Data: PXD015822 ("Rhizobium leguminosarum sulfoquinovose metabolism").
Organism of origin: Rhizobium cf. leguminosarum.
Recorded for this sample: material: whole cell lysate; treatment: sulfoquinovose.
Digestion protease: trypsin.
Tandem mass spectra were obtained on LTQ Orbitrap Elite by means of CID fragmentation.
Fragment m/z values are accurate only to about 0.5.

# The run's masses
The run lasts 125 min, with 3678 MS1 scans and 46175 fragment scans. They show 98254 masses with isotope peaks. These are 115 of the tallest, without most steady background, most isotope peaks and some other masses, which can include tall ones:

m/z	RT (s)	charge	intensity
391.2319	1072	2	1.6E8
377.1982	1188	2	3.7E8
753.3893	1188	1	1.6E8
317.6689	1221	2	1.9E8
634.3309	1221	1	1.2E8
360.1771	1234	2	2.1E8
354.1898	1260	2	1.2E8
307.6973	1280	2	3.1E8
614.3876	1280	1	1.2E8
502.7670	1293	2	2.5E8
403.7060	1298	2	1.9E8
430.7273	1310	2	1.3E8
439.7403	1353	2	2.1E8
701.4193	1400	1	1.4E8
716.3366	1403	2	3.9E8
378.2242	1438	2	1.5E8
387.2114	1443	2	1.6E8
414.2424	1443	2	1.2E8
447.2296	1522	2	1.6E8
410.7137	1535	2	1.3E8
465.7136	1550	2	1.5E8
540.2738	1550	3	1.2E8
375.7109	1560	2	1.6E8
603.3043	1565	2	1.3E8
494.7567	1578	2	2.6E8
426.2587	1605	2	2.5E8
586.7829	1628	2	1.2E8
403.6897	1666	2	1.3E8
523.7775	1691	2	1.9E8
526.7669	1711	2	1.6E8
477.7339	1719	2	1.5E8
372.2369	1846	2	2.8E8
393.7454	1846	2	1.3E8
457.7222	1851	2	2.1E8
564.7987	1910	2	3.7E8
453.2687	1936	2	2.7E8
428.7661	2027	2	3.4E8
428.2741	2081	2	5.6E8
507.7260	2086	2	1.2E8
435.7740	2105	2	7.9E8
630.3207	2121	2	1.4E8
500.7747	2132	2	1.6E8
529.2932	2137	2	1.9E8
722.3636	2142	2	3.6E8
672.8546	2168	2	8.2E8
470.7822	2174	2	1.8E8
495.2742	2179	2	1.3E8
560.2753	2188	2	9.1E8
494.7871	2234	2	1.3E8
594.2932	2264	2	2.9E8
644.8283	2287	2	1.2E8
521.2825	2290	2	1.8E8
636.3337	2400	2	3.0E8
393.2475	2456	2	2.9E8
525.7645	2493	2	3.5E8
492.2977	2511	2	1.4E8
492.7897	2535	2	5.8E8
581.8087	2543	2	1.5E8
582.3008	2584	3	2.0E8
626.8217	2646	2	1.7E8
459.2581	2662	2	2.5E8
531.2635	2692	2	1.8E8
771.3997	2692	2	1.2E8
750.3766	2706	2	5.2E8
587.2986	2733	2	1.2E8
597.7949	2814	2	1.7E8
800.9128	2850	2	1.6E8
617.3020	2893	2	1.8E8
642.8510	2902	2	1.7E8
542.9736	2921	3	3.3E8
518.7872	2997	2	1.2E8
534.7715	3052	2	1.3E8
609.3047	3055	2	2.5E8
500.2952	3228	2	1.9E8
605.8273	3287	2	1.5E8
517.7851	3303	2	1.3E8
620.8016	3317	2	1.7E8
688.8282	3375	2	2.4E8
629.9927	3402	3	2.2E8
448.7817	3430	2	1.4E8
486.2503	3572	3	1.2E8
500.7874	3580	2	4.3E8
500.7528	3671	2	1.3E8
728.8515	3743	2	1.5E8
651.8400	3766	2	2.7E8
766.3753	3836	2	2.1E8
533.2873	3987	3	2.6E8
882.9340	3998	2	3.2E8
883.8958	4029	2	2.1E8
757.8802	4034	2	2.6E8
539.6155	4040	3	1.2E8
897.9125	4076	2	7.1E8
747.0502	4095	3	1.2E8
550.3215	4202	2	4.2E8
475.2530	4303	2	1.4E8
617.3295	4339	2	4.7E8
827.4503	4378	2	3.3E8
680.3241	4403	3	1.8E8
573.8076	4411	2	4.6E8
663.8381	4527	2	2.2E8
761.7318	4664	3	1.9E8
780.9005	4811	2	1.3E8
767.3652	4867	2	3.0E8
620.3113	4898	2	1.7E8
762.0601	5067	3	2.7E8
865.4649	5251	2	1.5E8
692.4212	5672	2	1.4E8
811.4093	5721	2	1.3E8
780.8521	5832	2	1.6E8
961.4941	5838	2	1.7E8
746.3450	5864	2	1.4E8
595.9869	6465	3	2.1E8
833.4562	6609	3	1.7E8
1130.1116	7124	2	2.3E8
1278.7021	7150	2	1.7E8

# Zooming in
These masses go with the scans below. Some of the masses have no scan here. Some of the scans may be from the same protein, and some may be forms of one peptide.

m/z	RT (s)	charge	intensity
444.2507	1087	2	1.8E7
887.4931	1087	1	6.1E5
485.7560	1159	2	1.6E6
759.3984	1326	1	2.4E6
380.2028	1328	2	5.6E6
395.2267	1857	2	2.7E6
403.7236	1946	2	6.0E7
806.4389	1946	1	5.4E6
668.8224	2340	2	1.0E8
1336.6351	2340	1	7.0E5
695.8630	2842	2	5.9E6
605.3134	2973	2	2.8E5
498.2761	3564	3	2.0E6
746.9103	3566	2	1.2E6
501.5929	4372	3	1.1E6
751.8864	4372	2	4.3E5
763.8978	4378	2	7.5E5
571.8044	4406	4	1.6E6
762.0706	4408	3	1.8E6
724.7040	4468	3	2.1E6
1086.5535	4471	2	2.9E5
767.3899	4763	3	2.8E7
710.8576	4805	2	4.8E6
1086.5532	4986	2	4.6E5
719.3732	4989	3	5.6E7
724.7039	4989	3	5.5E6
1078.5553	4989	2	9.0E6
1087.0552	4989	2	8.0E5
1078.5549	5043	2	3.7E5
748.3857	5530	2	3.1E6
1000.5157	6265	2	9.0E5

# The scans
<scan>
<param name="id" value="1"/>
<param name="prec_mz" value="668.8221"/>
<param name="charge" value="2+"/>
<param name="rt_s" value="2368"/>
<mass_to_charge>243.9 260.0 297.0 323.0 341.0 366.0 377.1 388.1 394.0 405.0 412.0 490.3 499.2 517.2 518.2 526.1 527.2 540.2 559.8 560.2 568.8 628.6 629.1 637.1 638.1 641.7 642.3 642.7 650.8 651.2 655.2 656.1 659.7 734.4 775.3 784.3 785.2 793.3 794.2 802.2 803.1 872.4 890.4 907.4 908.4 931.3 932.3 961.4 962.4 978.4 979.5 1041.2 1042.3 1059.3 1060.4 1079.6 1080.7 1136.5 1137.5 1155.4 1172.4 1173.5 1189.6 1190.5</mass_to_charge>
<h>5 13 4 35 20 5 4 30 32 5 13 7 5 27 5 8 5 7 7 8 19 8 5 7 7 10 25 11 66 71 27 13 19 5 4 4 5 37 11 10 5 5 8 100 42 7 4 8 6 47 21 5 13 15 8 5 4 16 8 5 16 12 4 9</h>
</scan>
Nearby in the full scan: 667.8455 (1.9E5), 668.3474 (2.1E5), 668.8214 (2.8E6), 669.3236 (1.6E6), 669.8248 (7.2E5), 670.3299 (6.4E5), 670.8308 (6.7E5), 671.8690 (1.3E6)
Likeliest peptide: EAGTANEFEGAIK, 99%
Annotation: 260.0 is y2; 388.1 is y4; 517.2 is y5; 793.3 is y7; 907.4 is y8; 978.4 is y9; 540.2 is y10++; 1136.5 is y11; 568.8 is y11++; 1190.5 is b12; 499.2 is y5-H2O; 775.3 is y7-H2O; 961.4 is y9-NH3; 1189.6 is y12-H2O; 341.0 is b4-H2O; 412.0 is b5-H2O; 526.1 is b6-H2O; 655.2 is b7-H2O; 802.2 is b8-H2O; 931.3 is b9-H2O; 1059.3 is b11-H2O; 1172.4 is b12-H2O; 659.7 is precursor-H2O++; 518.2 is y5 M+1; 794.2 is y7 M+1; 803.1 is b8-H2O M+1; 908.4 is y8 M+1; 962.4 is y9-NH3 M+1; 979.5 is y9 M+1; 1137.5 is y11 M+1; 1173.5 is b12-H2O M+1

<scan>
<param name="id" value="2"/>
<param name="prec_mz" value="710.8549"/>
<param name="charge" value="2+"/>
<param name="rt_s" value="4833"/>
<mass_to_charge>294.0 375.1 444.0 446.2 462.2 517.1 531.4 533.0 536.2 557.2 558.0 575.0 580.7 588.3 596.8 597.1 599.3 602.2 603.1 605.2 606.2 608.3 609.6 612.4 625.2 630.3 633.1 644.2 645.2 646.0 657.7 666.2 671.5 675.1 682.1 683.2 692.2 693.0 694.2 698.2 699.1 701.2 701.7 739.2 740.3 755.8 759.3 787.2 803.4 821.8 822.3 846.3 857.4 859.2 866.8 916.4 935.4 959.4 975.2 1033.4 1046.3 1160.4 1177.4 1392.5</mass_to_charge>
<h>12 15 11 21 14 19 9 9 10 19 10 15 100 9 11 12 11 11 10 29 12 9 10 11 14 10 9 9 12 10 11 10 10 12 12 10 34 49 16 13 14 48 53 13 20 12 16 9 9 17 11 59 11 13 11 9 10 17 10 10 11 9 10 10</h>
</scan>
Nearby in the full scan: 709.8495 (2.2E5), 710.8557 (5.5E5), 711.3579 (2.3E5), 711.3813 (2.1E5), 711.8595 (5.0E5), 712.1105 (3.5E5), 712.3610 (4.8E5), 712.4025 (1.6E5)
Likeliest peptide: MDNTISELAASIR, 99%
Annotation: 375.1 is y3; 446.2 is y4; 517.1 is y5; 630.3 is y6; 759.3 is y7; 846.3 is y8; 959.4 is y9; 575.0 is b5; 975.2 is b9; 1046.3 is b10; 444.0 is b4-H2O; 557.2 is b5-H2O; 644.2 is b6-H2O; 645.2 is y12++ or b6-NH3; 701.7 is precursor-H2O++

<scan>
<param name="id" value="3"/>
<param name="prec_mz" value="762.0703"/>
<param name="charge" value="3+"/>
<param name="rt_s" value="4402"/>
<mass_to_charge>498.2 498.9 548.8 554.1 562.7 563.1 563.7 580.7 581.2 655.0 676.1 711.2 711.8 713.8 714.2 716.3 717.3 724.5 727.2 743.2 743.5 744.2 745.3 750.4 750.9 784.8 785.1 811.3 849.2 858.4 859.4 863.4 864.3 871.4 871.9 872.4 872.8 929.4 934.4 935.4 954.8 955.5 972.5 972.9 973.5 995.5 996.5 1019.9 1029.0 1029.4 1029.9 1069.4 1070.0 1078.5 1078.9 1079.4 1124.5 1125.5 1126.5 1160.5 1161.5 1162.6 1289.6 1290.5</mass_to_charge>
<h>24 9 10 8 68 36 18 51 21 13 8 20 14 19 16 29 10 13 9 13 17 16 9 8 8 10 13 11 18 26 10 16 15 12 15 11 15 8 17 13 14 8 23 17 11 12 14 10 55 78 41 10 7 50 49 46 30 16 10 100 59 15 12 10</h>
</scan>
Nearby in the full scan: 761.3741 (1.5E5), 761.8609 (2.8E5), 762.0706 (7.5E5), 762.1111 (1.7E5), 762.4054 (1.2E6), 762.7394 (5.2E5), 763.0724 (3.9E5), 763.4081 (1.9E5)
Likeliest peptide: KVLSDMAIHEPEAFGALVSAAK, 99%
Annotation: 716.3 is y8; 863.4 is y9; 934.4 is y10; 1160.5 is y12; 580.7 is y12++; 1289.6 is y13; 713.8 is y14++; 871.4 is y17++; 929.4 is y18++; 972.5 is y19++; 1029.4 is y20++; 1078.5 is y21++; 858.4 is b8; 995.5 is b9; 498.2 is b9++; 1124.5 is b10; 562.7 is b10++; 711.2 is b13++; 785.1 is b14++; 955.5 is b18++; 1069.4 is b21++ or y21-H2O++; 717.3 is y8 M+1; 859.4 is b8 M+1; 935.4 is y10 M+1; 1125.5 is b10 M+1; 1161.5 is y12 M+1; 1290.5 is y13 M+1

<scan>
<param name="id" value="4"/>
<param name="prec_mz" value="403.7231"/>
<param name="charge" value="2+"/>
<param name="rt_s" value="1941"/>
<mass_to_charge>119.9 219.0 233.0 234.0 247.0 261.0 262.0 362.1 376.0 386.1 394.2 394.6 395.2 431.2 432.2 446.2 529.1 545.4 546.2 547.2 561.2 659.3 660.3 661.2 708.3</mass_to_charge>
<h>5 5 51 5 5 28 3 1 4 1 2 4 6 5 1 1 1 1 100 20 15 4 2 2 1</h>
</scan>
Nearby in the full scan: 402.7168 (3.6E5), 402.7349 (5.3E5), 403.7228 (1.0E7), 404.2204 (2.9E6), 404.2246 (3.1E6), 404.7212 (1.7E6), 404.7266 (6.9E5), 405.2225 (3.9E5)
Likeliest peptide: FIDGLNK, 99%
Annotation: 431.2 is y4; 546.2 is y5; 659.3 is y6; 376.0 is b3; 660.3 is b6; 233.0 is a2; 261.0 is y2 or b2; 394.6 is precursor-H2O++; 432.2 is y4 M+1; 547.2 is y5 M+1

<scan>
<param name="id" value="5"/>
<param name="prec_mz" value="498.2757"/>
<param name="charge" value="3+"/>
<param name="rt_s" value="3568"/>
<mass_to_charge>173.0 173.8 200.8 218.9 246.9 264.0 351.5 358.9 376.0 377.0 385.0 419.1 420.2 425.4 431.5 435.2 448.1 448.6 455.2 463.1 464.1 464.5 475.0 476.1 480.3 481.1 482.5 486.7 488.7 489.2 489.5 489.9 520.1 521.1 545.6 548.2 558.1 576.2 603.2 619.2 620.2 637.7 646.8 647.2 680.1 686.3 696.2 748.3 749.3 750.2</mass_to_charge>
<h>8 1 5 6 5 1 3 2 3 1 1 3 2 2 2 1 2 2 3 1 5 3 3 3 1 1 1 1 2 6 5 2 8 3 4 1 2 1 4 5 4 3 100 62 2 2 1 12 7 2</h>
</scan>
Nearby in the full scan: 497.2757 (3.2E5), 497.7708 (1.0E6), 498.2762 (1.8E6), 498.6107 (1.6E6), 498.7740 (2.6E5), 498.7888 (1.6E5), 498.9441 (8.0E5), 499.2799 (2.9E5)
Likeliest peptide: SISDYPKPGIIFR, 95%
Annotation: 646.8 is y11++; 173.0 is a2

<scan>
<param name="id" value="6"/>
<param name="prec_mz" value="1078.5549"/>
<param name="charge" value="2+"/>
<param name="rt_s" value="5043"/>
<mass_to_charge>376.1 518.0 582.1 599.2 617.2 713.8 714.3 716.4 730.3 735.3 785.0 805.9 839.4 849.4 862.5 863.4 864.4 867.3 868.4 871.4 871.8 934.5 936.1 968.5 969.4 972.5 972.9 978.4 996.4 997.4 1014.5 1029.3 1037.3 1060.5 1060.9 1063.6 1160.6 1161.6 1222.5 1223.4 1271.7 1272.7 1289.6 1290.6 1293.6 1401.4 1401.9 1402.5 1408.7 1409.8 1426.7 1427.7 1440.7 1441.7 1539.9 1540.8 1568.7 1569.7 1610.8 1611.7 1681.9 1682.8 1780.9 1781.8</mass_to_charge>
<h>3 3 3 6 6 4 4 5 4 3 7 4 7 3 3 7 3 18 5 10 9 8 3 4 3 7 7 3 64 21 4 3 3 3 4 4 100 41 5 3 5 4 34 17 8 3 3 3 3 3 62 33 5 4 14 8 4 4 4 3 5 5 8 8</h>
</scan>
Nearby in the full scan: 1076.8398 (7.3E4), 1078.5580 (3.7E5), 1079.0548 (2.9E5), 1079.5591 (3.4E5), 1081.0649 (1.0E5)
Relative to scan 3, the neutral mass is about 128.09 Da lighter. Recurring here: scan 3's y8, y9, y10, y12, y13, y14++, y17++ and y19++. Shifted by that mass: that scan's b8 to 730.3 (b7 here), b9 to 867.3 (b8 here), b10 to 996.4 (b9 here).
Likeliest peptide: VLSDMAIHEPEAFGALVSAAK, 99%
Annotation: 376.1 is y4; 716.4 is y8; 863.4 is y9; 934.5 is y10; 1063.6 is y11; 1160.6 is y12; 1289.6 is y13; 1426.7 is y14; 713.8 is y14++; 1539.9 is y15; 1610.8 is y16; 805.9 is y16++; 871.4 is y17++; 972.5 is y19++; 617.2 is b6; 730.3 is b7; 867.3 is b8; 996.4 is b9; 1222.5 is b11; 1293.6 is b12; 1440.7 is b13; 1568.7 is b15; 1681.9 is b16; 1780.9 is b17; 1271.7 is y13-H2O; 1408.7 is y14-H2O; 599.2 is b6-H2O; 849.4 is b8-H2O; 978.4 is b9-H2O; 839.4 is a8; 968.5 is a9; 864.4 is y9 M+1; 868.4 is b8 M+1; 997.4 is b9 M+1; 1161.6 is y12 M+1; 1223.4 is b11 M+1; 1290.6 is y13 M+1; 1427.7 is y14 M+1; 1441.7 is b13 M+1; 1540.8 is y15 M+1; 1569.7 is b15 M+1; 1611.7 is y16 M+1; 1682.8 is b16 M+1; 1781.8 is b17 M+1

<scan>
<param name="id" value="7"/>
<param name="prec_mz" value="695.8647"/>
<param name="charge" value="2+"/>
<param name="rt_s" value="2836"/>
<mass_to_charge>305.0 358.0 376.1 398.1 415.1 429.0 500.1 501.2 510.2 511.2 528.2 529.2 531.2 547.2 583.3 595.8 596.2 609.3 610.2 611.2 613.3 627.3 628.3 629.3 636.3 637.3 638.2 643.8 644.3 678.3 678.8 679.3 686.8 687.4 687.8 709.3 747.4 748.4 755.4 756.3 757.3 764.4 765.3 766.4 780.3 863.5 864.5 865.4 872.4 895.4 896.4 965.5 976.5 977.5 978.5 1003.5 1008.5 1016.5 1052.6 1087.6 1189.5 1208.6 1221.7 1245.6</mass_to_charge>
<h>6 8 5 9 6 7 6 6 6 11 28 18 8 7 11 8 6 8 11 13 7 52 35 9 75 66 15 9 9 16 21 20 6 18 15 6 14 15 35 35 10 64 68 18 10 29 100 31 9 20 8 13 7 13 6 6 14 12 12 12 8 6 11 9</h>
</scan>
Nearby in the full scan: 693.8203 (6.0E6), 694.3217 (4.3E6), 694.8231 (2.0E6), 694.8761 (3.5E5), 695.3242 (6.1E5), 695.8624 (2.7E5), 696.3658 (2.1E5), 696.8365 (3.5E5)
Likeliest peptide: AVDELVQPYAGTK, 99%
Annotation: 376.1 is y4; 636.3 is y6; 764.4 is y7; 863.5 is y8; 976.5 is y9; 415.1 is b4; 528.2 is b5; 627.3 is b6; 755.4 is b7; 747.4 is y7-NH3; 1087.6 is y10-H2O; 510.2 is b5-H2O; 609.3 is b6-H2O; 686.8 is precursor-H2O++

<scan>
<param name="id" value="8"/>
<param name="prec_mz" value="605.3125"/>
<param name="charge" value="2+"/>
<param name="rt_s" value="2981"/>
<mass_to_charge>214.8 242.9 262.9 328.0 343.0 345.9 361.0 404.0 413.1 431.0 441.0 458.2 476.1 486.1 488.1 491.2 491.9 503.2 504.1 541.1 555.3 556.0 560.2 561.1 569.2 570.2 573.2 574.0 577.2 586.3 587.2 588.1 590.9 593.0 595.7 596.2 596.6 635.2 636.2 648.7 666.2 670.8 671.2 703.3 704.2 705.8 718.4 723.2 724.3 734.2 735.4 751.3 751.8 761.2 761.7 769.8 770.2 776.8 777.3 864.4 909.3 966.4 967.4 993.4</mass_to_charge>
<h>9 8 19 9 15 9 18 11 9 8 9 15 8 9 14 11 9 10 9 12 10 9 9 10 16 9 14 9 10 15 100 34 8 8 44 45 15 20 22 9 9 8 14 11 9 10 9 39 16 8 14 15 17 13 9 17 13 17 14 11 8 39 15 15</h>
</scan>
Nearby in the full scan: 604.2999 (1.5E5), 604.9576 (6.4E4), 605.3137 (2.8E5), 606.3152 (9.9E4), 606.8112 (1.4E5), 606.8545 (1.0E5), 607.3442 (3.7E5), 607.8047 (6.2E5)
Likeliest peptide: no reliable match

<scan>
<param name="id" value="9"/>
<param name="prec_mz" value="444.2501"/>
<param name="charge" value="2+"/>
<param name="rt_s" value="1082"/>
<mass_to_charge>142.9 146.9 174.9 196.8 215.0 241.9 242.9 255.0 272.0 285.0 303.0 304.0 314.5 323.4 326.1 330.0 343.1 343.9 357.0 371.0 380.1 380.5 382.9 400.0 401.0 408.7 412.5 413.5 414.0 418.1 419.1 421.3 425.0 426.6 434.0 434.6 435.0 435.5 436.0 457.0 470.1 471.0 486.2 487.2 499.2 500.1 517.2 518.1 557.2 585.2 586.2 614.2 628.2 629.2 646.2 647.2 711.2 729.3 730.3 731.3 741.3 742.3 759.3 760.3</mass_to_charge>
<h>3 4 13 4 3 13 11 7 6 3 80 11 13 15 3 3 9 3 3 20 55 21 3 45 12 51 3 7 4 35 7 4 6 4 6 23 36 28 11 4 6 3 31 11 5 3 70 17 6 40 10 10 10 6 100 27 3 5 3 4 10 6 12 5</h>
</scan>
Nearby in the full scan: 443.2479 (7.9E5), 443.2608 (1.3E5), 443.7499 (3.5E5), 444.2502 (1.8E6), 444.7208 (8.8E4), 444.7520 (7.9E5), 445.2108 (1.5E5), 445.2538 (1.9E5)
Likeliest peptide: AGIEVDRK, 99%
Annotation: 146.9 is y1; 303.0 is y2; 418.1 is y3; 517.2 is y4; 646.2 is y5; 759.3 is y6; 380.1 is y6++; 408.7 is y7++; 241.9 is b3; 371.0 is b4; 470.1 is b5; 585.2 is b6; 741.3 is b7; 285.0 is y2-H2O; 499.2 is y4-H2O; 628.2 is y5-H2O; 343.1 is a4; 557.2 is a6; 435.0 is precursor-H2O++; 419.1 is y3 M+1; 518.1 is y4 M+1; 586.2 is b6 M+1; 647.2 is y5 M+1; 760.3 is y6 M+1

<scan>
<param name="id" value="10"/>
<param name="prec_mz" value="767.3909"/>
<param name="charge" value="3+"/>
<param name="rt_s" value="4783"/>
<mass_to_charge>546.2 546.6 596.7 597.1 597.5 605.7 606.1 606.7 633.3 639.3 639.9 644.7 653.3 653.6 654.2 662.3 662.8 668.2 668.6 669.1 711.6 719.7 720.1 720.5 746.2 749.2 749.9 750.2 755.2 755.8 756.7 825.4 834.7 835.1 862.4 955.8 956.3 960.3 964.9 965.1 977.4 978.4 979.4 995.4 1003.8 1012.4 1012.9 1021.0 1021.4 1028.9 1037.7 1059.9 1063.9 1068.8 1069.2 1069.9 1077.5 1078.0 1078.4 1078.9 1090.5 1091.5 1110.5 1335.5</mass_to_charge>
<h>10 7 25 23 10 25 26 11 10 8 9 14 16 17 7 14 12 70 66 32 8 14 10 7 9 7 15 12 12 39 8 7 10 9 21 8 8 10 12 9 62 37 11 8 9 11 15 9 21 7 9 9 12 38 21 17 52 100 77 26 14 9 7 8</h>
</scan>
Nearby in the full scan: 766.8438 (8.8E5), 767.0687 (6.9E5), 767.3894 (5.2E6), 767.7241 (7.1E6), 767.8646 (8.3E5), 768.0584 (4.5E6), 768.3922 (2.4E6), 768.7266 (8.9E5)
Likeliest peptide: no reliable match

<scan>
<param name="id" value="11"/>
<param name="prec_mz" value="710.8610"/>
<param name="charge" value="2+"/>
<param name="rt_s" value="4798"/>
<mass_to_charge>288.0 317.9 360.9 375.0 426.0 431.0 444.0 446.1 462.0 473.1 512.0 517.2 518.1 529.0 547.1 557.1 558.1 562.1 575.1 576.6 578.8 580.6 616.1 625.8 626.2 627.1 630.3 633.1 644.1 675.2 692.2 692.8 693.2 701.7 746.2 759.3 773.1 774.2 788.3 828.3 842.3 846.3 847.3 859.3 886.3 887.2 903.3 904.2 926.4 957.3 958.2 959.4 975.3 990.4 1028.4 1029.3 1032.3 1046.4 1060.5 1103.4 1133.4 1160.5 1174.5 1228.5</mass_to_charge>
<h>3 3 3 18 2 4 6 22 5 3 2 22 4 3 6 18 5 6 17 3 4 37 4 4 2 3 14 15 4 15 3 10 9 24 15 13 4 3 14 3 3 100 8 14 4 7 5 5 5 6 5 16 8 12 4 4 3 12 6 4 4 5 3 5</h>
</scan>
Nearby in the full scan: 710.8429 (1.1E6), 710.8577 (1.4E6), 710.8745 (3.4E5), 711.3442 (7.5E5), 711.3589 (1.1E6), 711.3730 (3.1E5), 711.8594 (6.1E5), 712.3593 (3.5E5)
The same precursor as scan 2. Shared peaks include scan 2's b10, y3, y4, y5, y6, y7, y8 and y9.
Likeliest peptide: MDNTISELAASIR, 99%
Annotation: 288.0 is y2; 375.0 is y3; 446.1 is y4; 517.2 is y5; 630.3 is y6; 759.3 is y7; 846.3 is y8; 959.4 is y9; 1060.5 is y10; 1174.5 is y11; 360.9 is b3; 462.0 is b4; 575.1 is b5; 904.2 is b8; 975.3 is b9; 1046.4 is b10; 1133.4 is b11; 828.3 is y8-H2O; 444.0 is b4-H2O; 557.1 is b5-H2O; 644.1 is b6-H2O; 886.3 is b8-H2O; 887.2 is b8-NH3; 957.3 is b9-H2O; 1028.4 is b10-H2O; 1228.5 is b12-H2O; 547.1 is a5; 701.7 is precursor-H2O++; 518.1 is y5 M+1; 847.3 is y8 M+1

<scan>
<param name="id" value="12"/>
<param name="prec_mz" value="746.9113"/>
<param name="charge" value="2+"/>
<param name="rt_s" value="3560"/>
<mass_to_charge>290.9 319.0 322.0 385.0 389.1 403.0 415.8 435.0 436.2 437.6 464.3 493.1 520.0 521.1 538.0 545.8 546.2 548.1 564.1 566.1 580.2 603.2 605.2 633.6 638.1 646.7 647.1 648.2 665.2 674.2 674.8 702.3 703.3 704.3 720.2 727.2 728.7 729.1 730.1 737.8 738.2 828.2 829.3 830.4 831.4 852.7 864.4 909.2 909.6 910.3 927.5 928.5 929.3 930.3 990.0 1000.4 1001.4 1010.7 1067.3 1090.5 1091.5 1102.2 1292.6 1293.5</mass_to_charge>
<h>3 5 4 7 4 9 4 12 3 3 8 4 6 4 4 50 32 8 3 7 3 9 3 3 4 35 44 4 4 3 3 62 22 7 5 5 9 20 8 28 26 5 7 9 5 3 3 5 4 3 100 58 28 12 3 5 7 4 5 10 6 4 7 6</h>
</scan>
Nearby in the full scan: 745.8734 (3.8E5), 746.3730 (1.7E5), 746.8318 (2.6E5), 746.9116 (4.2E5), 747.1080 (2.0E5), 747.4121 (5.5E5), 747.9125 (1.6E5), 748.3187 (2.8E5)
Likeliest peptide: SISDYPKPGIIFR, 99%
Annotation: 322.0 is y2; 435.0 is y3; 605.2 is y5; 702.3 is y6; 830.4 is y7; 415.8 is y7++; 927.5 is y8; 1090.5 is y9; 545.8 is y9++; 603.2 is y10++; 1292.6 is y11; 647.1 is y11++; 403.0 is b4; 566.1 is b5; 385.0 is b4-H2O; 538.0 is a5; 464.3 is y8++ or b9-H2O++; 737.8 is precursor-H2O++; 436.2 is y3 M+1; 831.4 is y7 M+1; 928.5 is y8 M+1; 1091.5 is y9 M+1; 1293.5 is y11 M+1

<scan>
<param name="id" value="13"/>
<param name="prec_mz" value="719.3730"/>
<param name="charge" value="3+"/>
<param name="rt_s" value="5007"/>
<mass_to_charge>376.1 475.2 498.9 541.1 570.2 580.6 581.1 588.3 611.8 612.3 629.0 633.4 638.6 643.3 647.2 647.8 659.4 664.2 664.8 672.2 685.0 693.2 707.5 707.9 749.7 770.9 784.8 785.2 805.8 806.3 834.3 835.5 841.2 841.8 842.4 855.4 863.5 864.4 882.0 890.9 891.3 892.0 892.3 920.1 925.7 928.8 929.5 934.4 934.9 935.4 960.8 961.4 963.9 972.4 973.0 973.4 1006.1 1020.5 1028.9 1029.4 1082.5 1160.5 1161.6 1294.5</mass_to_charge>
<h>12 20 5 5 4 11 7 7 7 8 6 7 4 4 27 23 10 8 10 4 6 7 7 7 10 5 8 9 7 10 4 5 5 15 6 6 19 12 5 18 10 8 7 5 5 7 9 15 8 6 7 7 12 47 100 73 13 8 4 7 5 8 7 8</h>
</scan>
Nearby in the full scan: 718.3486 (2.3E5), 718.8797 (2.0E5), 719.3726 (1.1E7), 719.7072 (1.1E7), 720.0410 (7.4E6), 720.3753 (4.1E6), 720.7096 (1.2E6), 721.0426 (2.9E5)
Same neutral mass as scan 6, at another charge. Recurring here: that scan's y4, y9, y12, y16++ and y19++.
Likeliest peptide: VLSDMAIHEPEAFGALVSAAK, 99%
Annotation: 376.1 is y4; 475.2 is y5; 588.3 is y6; 659.4 is y7; 863.5 is y9; 1160.5 is y12; 580.6 is y12++; 806.3 is y16++; 928.8 is y18++; 973.0 is y19++; 1028.9 is y20++; 612.3 is b11++; 647.2 is b12++; 749.7 is b14++; 785.2 is b15++; 841.8 is b16++; 890.9 is b17++; 934.9 is b18++; 570.2 is y6-H2O; 882.0 is b17-H2O++; 963.9 is y19-NH3++ or y19-H2O++; 864.4 is y9 M+1

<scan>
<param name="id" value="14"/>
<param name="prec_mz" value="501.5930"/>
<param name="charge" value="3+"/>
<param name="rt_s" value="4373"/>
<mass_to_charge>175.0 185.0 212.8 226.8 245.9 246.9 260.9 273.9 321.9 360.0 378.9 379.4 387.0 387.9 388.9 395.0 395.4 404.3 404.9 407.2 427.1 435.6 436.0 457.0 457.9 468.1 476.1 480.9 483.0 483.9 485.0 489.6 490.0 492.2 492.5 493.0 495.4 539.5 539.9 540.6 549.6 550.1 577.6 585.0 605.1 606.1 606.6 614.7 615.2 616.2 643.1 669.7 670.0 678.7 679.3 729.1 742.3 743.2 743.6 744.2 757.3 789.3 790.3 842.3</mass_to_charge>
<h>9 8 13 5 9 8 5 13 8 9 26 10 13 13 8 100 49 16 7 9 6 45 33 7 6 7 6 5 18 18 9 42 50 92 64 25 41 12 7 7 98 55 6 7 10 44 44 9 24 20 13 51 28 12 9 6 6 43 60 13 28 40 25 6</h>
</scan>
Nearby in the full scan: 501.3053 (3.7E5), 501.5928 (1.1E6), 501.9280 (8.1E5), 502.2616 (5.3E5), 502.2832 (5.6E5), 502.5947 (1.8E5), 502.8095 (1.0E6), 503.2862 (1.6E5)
Likeliest peptide: QYLDLLNHVMEK, 99%
Annotation: 407.2 is y3; 643.1 is y5; 757.3 is y6; 379.4 is y6++; 435.6 is y7++; 492.2 is y8++; 549.6 is y9++; 606.6 is y10++; 614.7 is b10++; 539.9 is b9-H2O++; 670.0 is b11-H2O++

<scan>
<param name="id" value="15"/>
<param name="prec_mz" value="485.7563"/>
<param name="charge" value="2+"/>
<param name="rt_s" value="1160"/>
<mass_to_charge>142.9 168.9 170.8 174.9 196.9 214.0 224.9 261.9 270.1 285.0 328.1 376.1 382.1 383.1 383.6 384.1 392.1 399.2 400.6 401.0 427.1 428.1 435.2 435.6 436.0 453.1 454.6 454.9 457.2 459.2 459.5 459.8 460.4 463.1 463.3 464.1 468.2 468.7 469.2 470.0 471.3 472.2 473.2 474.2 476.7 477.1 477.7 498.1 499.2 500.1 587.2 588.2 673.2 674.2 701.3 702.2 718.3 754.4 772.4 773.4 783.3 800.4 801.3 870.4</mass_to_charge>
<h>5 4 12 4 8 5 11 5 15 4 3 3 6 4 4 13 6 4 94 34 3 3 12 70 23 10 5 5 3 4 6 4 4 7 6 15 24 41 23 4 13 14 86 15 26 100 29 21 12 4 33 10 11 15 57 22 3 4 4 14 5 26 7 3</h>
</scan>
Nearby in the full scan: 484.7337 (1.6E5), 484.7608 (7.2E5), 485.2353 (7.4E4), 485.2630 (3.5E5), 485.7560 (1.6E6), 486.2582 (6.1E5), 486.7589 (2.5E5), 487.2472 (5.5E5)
Likeliest peptide: GIVNNPNSR, 99%
Annotation: 261.9 is y2; 376.1 is y3; 473.2 is y4; 587.2 is y5; 701.3 is y6; 800.4 is y7; 400.6 is y7++; 457.2 is y8++; 270.1 is b3; 384.1 is b4; 498.1 is b5; 783.3 is y7-NH3; 477.1 is precursor-H2O++; 474.2 is y4 M+1; 588.2 is y5 M+1; 702.2 is y6 M+1; 801.3 is y7 M+1

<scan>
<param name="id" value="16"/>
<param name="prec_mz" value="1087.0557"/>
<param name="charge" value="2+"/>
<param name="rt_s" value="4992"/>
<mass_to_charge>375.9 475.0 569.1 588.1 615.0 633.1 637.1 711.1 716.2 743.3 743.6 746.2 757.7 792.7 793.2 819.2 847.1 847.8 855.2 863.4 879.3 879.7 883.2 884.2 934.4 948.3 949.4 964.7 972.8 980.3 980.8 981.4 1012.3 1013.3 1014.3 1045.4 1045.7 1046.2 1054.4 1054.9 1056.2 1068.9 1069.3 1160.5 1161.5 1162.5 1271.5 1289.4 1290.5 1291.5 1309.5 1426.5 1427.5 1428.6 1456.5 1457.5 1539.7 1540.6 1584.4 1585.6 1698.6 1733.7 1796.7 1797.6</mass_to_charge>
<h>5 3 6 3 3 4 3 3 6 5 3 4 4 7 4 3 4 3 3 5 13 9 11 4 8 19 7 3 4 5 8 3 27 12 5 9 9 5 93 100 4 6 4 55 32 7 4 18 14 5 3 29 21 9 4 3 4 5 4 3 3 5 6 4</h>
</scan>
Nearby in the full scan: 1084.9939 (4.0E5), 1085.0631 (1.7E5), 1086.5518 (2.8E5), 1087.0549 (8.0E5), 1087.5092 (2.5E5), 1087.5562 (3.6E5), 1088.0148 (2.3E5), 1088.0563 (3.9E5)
Likeliest peptide: VLSDM[Oxidation]AIHEPEAFGALVSAAK picked at isotope +1, 99%
Annotation: 375.9 is y4; 475.0 is y5; 588.1 is y6; 716.2 is y8; 863.4 is y9; 934.4 is y10; 1160.5 is y12; 1289.4 is y13; 1426.5 is y14; 1539.7 is y15; 879.3 is y17++; 980.8 is y19++; 633.1 is b6; 746.2 is b7; 883.2 is b8; 1012.3 is b9; 1309.5 is b12; 1456.5 is b13; 792.7 is b15++; 1796.7 is b17; 1045.4 is y11-H2O; 1271.5 is y13-H2O; 615.0 is b6-H2O; 855.2 is a8; 884.2 is b8 M+1; 1013.3 is b9 M+1; 1161.5 is y12 M+1; 1290.5 is y13 M+1; 1427.5 is y14 M+1; 1457.5 is b13 M+1; 1797.6 is b17 M+1

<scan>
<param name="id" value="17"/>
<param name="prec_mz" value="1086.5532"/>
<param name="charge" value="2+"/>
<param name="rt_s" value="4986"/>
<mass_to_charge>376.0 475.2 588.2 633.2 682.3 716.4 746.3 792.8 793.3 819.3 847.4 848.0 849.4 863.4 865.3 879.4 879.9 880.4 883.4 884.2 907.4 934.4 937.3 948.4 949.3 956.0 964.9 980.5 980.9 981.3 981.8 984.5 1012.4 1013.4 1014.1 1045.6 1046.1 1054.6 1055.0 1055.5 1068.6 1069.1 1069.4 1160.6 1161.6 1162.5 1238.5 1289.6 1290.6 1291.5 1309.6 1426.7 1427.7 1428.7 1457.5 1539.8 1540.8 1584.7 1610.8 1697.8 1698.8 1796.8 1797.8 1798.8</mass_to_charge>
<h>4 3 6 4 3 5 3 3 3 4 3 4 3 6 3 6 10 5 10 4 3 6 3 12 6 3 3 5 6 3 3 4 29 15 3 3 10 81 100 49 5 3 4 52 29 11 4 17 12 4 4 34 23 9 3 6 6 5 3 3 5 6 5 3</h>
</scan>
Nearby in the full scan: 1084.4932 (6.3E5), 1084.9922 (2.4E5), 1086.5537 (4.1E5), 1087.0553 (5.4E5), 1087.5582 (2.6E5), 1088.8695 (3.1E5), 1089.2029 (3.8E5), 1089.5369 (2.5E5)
Compared with scan 13, this peptide measures about 15.99 Da heavier. The peaks in common include scan 13's y4, y5, y6, y9 and y12.
Likeliest peptide: VLSDM[Oxidation]AIHEPEAFGALVSAAK, 99%
Annotation: 376.0 is y4; 475.2 is y5; 588.2 is y6; 716.4 is y8; 863.4 is y9; 1160.6 is y12; 1289.6 is y13; 1426.7 is y14; 1539.8 is y15; 1610.8 is y16; 879.9 is y17++; 980.5 is y19++; 633.2 is b6; 746.3 is b7; 883.4 is b8; 1012.4 is b9; 1238.5 is b11; 1309.6 is b12; 1584.7 is b15; 1697.8 is b16; 1796.8 is b17; 1045.6 is y11-H2O; 865.3 is b8-H2O; 984.5 is a9; 884.2 is b8 M+1; 1013.4 is b9 M+1; 1161.6 is y12 M+1; 1290.6 is y13 M+1; 1427.7 is y14 M+1; 1540.8 is y15 M+1; 1797.8 is b17 M+1

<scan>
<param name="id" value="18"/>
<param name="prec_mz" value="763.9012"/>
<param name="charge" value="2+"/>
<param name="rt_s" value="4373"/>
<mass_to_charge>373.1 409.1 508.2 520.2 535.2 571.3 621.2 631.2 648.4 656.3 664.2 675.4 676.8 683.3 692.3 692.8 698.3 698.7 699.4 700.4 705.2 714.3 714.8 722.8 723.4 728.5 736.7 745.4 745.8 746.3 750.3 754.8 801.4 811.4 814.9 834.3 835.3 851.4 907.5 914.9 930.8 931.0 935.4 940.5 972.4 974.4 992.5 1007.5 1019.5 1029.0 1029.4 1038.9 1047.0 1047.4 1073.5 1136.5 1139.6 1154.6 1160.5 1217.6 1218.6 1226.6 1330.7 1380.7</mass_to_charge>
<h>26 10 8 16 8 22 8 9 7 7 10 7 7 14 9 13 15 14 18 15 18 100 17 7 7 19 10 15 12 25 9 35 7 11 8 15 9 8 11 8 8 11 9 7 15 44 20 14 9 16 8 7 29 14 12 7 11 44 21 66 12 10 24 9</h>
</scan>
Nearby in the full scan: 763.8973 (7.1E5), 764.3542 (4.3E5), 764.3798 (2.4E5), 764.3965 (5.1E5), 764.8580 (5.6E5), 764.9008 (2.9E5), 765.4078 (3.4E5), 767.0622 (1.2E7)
Likeliest peptide: VPIGSVYQYFPEK, 90%
Annotation: 373.1 is y3; 520.2 is y4; 683.3 is y5; 811.4 is y6; 974.4 is y7; 1073.5 is y8; 1160.5 is y9; 1217.6 is y10; 1330.7 is y11; 714.3 is y12++; 1007.5 is b9; 1154.6 is b10; 1380.7 is b12; 535.2 is b6-H2O; 698.3 is b7-H2O; 1136.5 is b10-H2O; 754.8 is precursor-H2O++; 1218.6 is y10 M+1

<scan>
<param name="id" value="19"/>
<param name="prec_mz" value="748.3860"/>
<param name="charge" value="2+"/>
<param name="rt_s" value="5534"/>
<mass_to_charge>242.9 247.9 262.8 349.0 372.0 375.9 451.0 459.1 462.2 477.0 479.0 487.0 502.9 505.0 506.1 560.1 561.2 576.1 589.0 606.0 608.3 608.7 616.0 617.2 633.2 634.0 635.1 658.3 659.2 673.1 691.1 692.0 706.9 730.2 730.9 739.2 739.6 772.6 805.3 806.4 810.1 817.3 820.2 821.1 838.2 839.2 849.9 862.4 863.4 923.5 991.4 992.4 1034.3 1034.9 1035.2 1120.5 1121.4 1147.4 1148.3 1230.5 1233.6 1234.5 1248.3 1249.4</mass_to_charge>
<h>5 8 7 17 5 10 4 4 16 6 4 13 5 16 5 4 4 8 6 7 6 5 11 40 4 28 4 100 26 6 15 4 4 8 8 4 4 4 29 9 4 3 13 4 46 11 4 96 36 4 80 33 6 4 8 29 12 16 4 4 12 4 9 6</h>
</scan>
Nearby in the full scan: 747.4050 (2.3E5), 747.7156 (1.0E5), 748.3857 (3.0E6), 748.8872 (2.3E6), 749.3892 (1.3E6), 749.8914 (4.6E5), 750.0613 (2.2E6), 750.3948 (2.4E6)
Likeliest peptide: FDLEEGFPVLTTK, 99%
Annotation: 247.9 is y2; 349.0 is y3; 462.2 is y4; 561.2 is y5; 658.3 is y6; 805.3 is y7; 862.4 is y8; 991.4 is y9; 1120.5 is y10; 1233.6 is y11; 617.2 is y11++; 262.8 is b2; 375.9 is b3; 505.0 is b4; 634.0 is b5; 691.1 is b6; 838.2 is b7; 1034.3 is b9; 1147.4 is b10; 1248.3 is b11; 487.0 is b4-H2O; 616.0 is b5-H2O; 673.1 is b6-H2O; 820.2 is b7-H2O; 1230.5 is b11-H2O; 477.0 is a4; 606.0 is a5; 739.2 is precursor-H2O++; 506.1 is b4 M+1; 635.1 is b5 M+1; 659.2 is y6 M+1; 692.0 is b6 M+1; 806.4 is y7 M+1; 821.1 is b7-H2O M+1; 839.2 is b7 M+1; 863.4 is y8 M+1; 992.4 is y9 M+1; 1121.4 is y10 M+1; 1148.3 is b10 M+1; 1234.5 is y11 M+1; 1249.4 is b11 M+1

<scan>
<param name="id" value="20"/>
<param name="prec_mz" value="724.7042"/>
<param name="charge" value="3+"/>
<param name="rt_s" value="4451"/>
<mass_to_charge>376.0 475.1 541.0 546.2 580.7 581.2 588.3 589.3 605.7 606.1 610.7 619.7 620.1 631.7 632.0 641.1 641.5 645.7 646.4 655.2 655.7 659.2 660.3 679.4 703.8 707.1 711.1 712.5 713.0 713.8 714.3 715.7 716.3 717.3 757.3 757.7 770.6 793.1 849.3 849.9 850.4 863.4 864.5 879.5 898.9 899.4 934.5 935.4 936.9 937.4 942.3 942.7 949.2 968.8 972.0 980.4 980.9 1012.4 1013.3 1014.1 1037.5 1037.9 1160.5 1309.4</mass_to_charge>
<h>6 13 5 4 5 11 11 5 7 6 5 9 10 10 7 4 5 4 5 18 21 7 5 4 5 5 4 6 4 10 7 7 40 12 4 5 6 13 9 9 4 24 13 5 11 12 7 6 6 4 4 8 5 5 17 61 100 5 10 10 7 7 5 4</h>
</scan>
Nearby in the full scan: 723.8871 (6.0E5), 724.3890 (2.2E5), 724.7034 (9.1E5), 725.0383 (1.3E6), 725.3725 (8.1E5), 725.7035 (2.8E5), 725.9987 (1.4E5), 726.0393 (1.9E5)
Same neutral mass as scan 17, in a different charge state, but 9 min earlier. Shared peaks include that scan's b9, y5, y6, y8, y9, y12, y17++ and y19++.
Likeliest peptide: VLSDM[Oxidation]AIHEPEAFGALVSAAK, 99%
Annotation: 475.1 is y5; 588.3 is y6; 716.3 is y8; 863.4 is y9; 934.5 is y10; 1160.5 is y12; 581.2 is y12++; 713.8 is y14++; 879.5 is y17++; 936.9 is y18++; 980.9 is y19++; 1012.4 is b9; 620.1 is b11++; 655.7 is b12++; 757.3 is b14++; 793.1 is b15++; 849.3 is b16++; 899.4 is b17++; 1013.3 is b20++; 610.7 is b11-H2O++; 589.3 is y6 M+1; 717.3 is y8 M+1; 864.5 is y9 M+1

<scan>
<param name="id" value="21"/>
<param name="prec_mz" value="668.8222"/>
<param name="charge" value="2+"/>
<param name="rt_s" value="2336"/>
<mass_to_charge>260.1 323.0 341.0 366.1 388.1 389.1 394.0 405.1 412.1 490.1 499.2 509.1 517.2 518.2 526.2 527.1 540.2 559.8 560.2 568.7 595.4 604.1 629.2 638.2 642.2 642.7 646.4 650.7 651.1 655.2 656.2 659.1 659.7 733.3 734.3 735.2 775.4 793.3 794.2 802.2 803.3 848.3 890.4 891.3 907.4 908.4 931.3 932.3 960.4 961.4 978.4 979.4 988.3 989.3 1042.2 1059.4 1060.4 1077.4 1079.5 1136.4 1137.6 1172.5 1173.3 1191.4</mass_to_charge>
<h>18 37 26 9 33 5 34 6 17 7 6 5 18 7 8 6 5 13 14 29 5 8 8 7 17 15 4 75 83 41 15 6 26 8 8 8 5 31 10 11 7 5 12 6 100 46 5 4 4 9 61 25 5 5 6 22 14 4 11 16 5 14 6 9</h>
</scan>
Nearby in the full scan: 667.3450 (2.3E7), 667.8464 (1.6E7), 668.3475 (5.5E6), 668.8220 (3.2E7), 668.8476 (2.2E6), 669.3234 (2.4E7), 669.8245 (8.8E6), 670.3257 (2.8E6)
The same precursor as scan 1. Shared peaks include that scan's y4, y5, y7, y8, y9, y10++, y11 and y11++.
Likeliest peptide: EAGTANEFEGAIK, 99%
Annotation: 260.1 is y2; 388.1 is y4; 517.2 is y5; 793.3 is y7; 907.4 is y8; 978.4 is y9; 1079.5 is y10; 540.2 is y10++; 1136.4 is y11; 568.7 is y11++; 604.1 is y12++; 1077.4 is b11; 499.2 is y5-H2O; 646.4 is y6-H2O; 775.4 is y7-H2O; 890.4 is y8-NH3; 960.4 is y9-H2O; 961.4 is y9-NH3; 559.8 is y11-H2O++; 341.0 is b4-H2O; 412.1 is b5-H2O; 526.2 is b6-H2O; 655.2 is b7-H2O; 802.2 is b8-H2O; 931.3 is b9-H2O; 988.3 is b10-H2O; 1059.4 is b11-H2O; 1172.5 is b12-H2O; 659.7 is precursor-H2O++; 389.1 is y4 M+1; 518.2 is y5 M+1; 794.2 is y7 M+1; 891.3 is y8-NH3 M+1; 908.4 is y8 M+1; 979.4 is y9 M+1

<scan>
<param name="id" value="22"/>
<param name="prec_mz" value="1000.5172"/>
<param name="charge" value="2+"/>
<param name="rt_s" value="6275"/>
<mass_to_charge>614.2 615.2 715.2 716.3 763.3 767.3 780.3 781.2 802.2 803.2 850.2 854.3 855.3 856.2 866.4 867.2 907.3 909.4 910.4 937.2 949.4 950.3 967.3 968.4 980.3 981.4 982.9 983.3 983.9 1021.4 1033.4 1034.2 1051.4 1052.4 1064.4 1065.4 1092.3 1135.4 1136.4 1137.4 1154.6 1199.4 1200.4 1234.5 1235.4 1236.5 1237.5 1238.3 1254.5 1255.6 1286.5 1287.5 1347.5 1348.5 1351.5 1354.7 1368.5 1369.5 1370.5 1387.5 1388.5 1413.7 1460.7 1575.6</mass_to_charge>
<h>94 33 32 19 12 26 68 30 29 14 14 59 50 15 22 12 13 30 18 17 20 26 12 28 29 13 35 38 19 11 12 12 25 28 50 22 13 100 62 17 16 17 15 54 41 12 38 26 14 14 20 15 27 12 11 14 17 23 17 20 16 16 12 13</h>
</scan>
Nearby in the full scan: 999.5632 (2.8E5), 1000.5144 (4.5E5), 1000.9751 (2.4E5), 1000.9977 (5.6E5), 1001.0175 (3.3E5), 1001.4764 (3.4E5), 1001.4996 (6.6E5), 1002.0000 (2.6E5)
Likeliest peptide: unidentified

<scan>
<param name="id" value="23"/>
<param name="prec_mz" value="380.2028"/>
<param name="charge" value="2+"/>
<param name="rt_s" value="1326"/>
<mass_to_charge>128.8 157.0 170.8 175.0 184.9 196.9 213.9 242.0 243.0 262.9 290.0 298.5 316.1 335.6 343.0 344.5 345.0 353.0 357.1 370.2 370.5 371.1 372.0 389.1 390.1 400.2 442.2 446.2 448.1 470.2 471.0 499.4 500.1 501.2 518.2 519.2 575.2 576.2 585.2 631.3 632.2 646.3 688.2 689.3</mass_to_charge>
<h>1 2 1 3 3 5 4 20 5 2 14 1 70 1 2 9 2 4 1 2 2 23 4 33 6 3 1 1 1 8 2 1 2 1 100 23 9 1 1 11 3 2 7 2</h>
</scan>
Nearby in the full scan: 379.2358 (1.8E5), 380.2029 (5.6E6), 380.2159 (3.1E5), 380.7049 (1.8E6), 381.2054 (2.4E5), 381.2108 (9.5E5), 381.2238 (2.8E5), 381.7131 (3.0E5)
Relative to scan 9, the neutral mass is about 128.09 Da lighter. The peaks in common include that scan's b3, b5 and b6. Moved by the same mass: that scan's y2 to 175.0 (y1 here), y3 to 290.0 (y2 here), y4 to 389.1 (y3 here), y5 to 518.2 (y4 here), y6 to 631.3 (y5 here).
Likeliest peptide: AGIEVDR, 99%
Annotation: 175.0 is y1; 290.0 is y2; 389.1 is y3; 518.2 is y4; 631.3 is y5; 316.1 is y5++; 688.2 is y6; 344.5 is y6++; 242.0 is b3; 470.2 is b5; 585.2 is b6; 157.0 is y1-H2O; 500.1 is y4-H2O; 353.0 is b4-H2O; 390.1 is y3 M+1; 471.0 is b5 M+1; 519.2 is y4 M+1; 632.2 is y5 M+1; 689.3 is y6 M+1

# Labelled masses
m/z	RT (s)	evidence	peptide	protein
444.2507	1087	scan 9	AGIEVDRK	rplT
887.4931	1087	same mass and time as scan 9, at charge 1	AGIEVDRK	rplT
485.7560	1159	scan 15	GIVNNPNSR	Thymidylate synthase (A0ACD5EZZ3)
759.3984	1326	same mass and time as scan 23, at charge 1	AGIEVDR	rplT
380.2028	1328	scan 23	AGIEVDR	rplT
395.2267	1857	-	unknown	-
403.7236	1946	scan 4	FIDGLNK	rplT
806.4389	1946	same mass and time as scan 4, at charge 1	FIDGLNK	rplT
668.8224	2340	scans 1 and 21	EAGTANEFEGAIK	rplT
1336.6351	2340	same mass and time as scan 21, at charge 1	EAGTANEFEGAIK	rplT
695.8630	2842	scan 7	AVDELVQPYAGTK	apt
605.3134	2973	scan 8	unknown	-
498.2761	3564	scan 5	SISDYPKPGIIFR	apt
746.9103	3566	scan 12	SISDYPKPGIIFR	apt
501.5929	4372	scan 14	QYLDLLNHVMEK	Thymidylate synthase (A0ACD5EZZ3)
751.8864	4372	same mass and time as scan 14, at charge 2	QYLDLLNHVMEK	Thymidylate synthase (A0ACD5EZZ3)
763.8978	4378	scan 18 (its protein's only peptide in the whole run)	VPIGSVYQYFPEK	TetR family transcriptional regulator (A0A154IEU1) (rests on one peptide)
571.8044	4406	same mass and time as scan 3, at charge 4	KVLSDMAIHEPEAFGALVSAAK	rplT
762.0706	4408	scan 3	KVLSDMAIHEPEAFGALVSAAK	rplT
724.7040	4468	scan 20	VLSDM[Oxidation]AIHEPEAFGALVSAAK	rplT
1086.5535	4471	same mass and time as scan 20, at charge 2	VLSDM[Oxidation]AIHEPEAFGALVSAAK	rplT
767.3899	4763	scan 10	unknown	-
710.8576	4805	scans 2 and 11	MDNTISELAASIR	apt
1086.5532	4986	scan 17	VLSDM[Oxidation]AIHEPEAFGALVSAAK	rplT
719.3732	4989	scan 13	VLSDMAIHEPEAFGALVSAAK	rplT
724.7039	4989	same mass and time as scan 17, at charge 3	VLSDM[Oxidation]AIHEPEAFGALVSAAK	rplT
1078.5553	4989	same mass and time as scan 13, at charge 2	VLSDMAIHEPEAFGALVSAAK	rplT
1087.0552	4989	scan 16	VLSDM[Oxidation]AIHEPEAFGALVSAAK picked at isotope +1	rplT
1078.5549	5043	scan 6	VLSDMAIHEPEAFGALVSAAK	rplT
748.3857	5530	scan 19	FDLEEGFPVLTTK	Thymidylate synthase (A0ACD5EZZ3)
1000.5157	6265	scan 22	unknown	-

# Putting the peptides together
- Scans 1, 3, 4, 6, 9, 13, 16, 17, 20, 21 and 23: 6 peptides of Large ribosomal subunit protein bL20 (rplT, A0A7Y2R2K5, Rhizobium laguerreae). These scans cover residues 79-114 and 122-134 of its 134 residues.
- Scans 2, 5, 7, 11 and 12: 3 peptides of Adenine phosphoribosyltransferase (apt, A0A7Y2R6E7, Rhizobium laguerreae). These scans cover residues 1-26 and 41-53 of its 180 residues.
- Scans 14, 15 and 19: 3 peptides of Thymidylate synthase (A4A59_014830, A0ACD5EZZ3, Rhizobium leguminosarum). These scans cover residues 3-14, 36-48 and 118-126 of its 264 residues.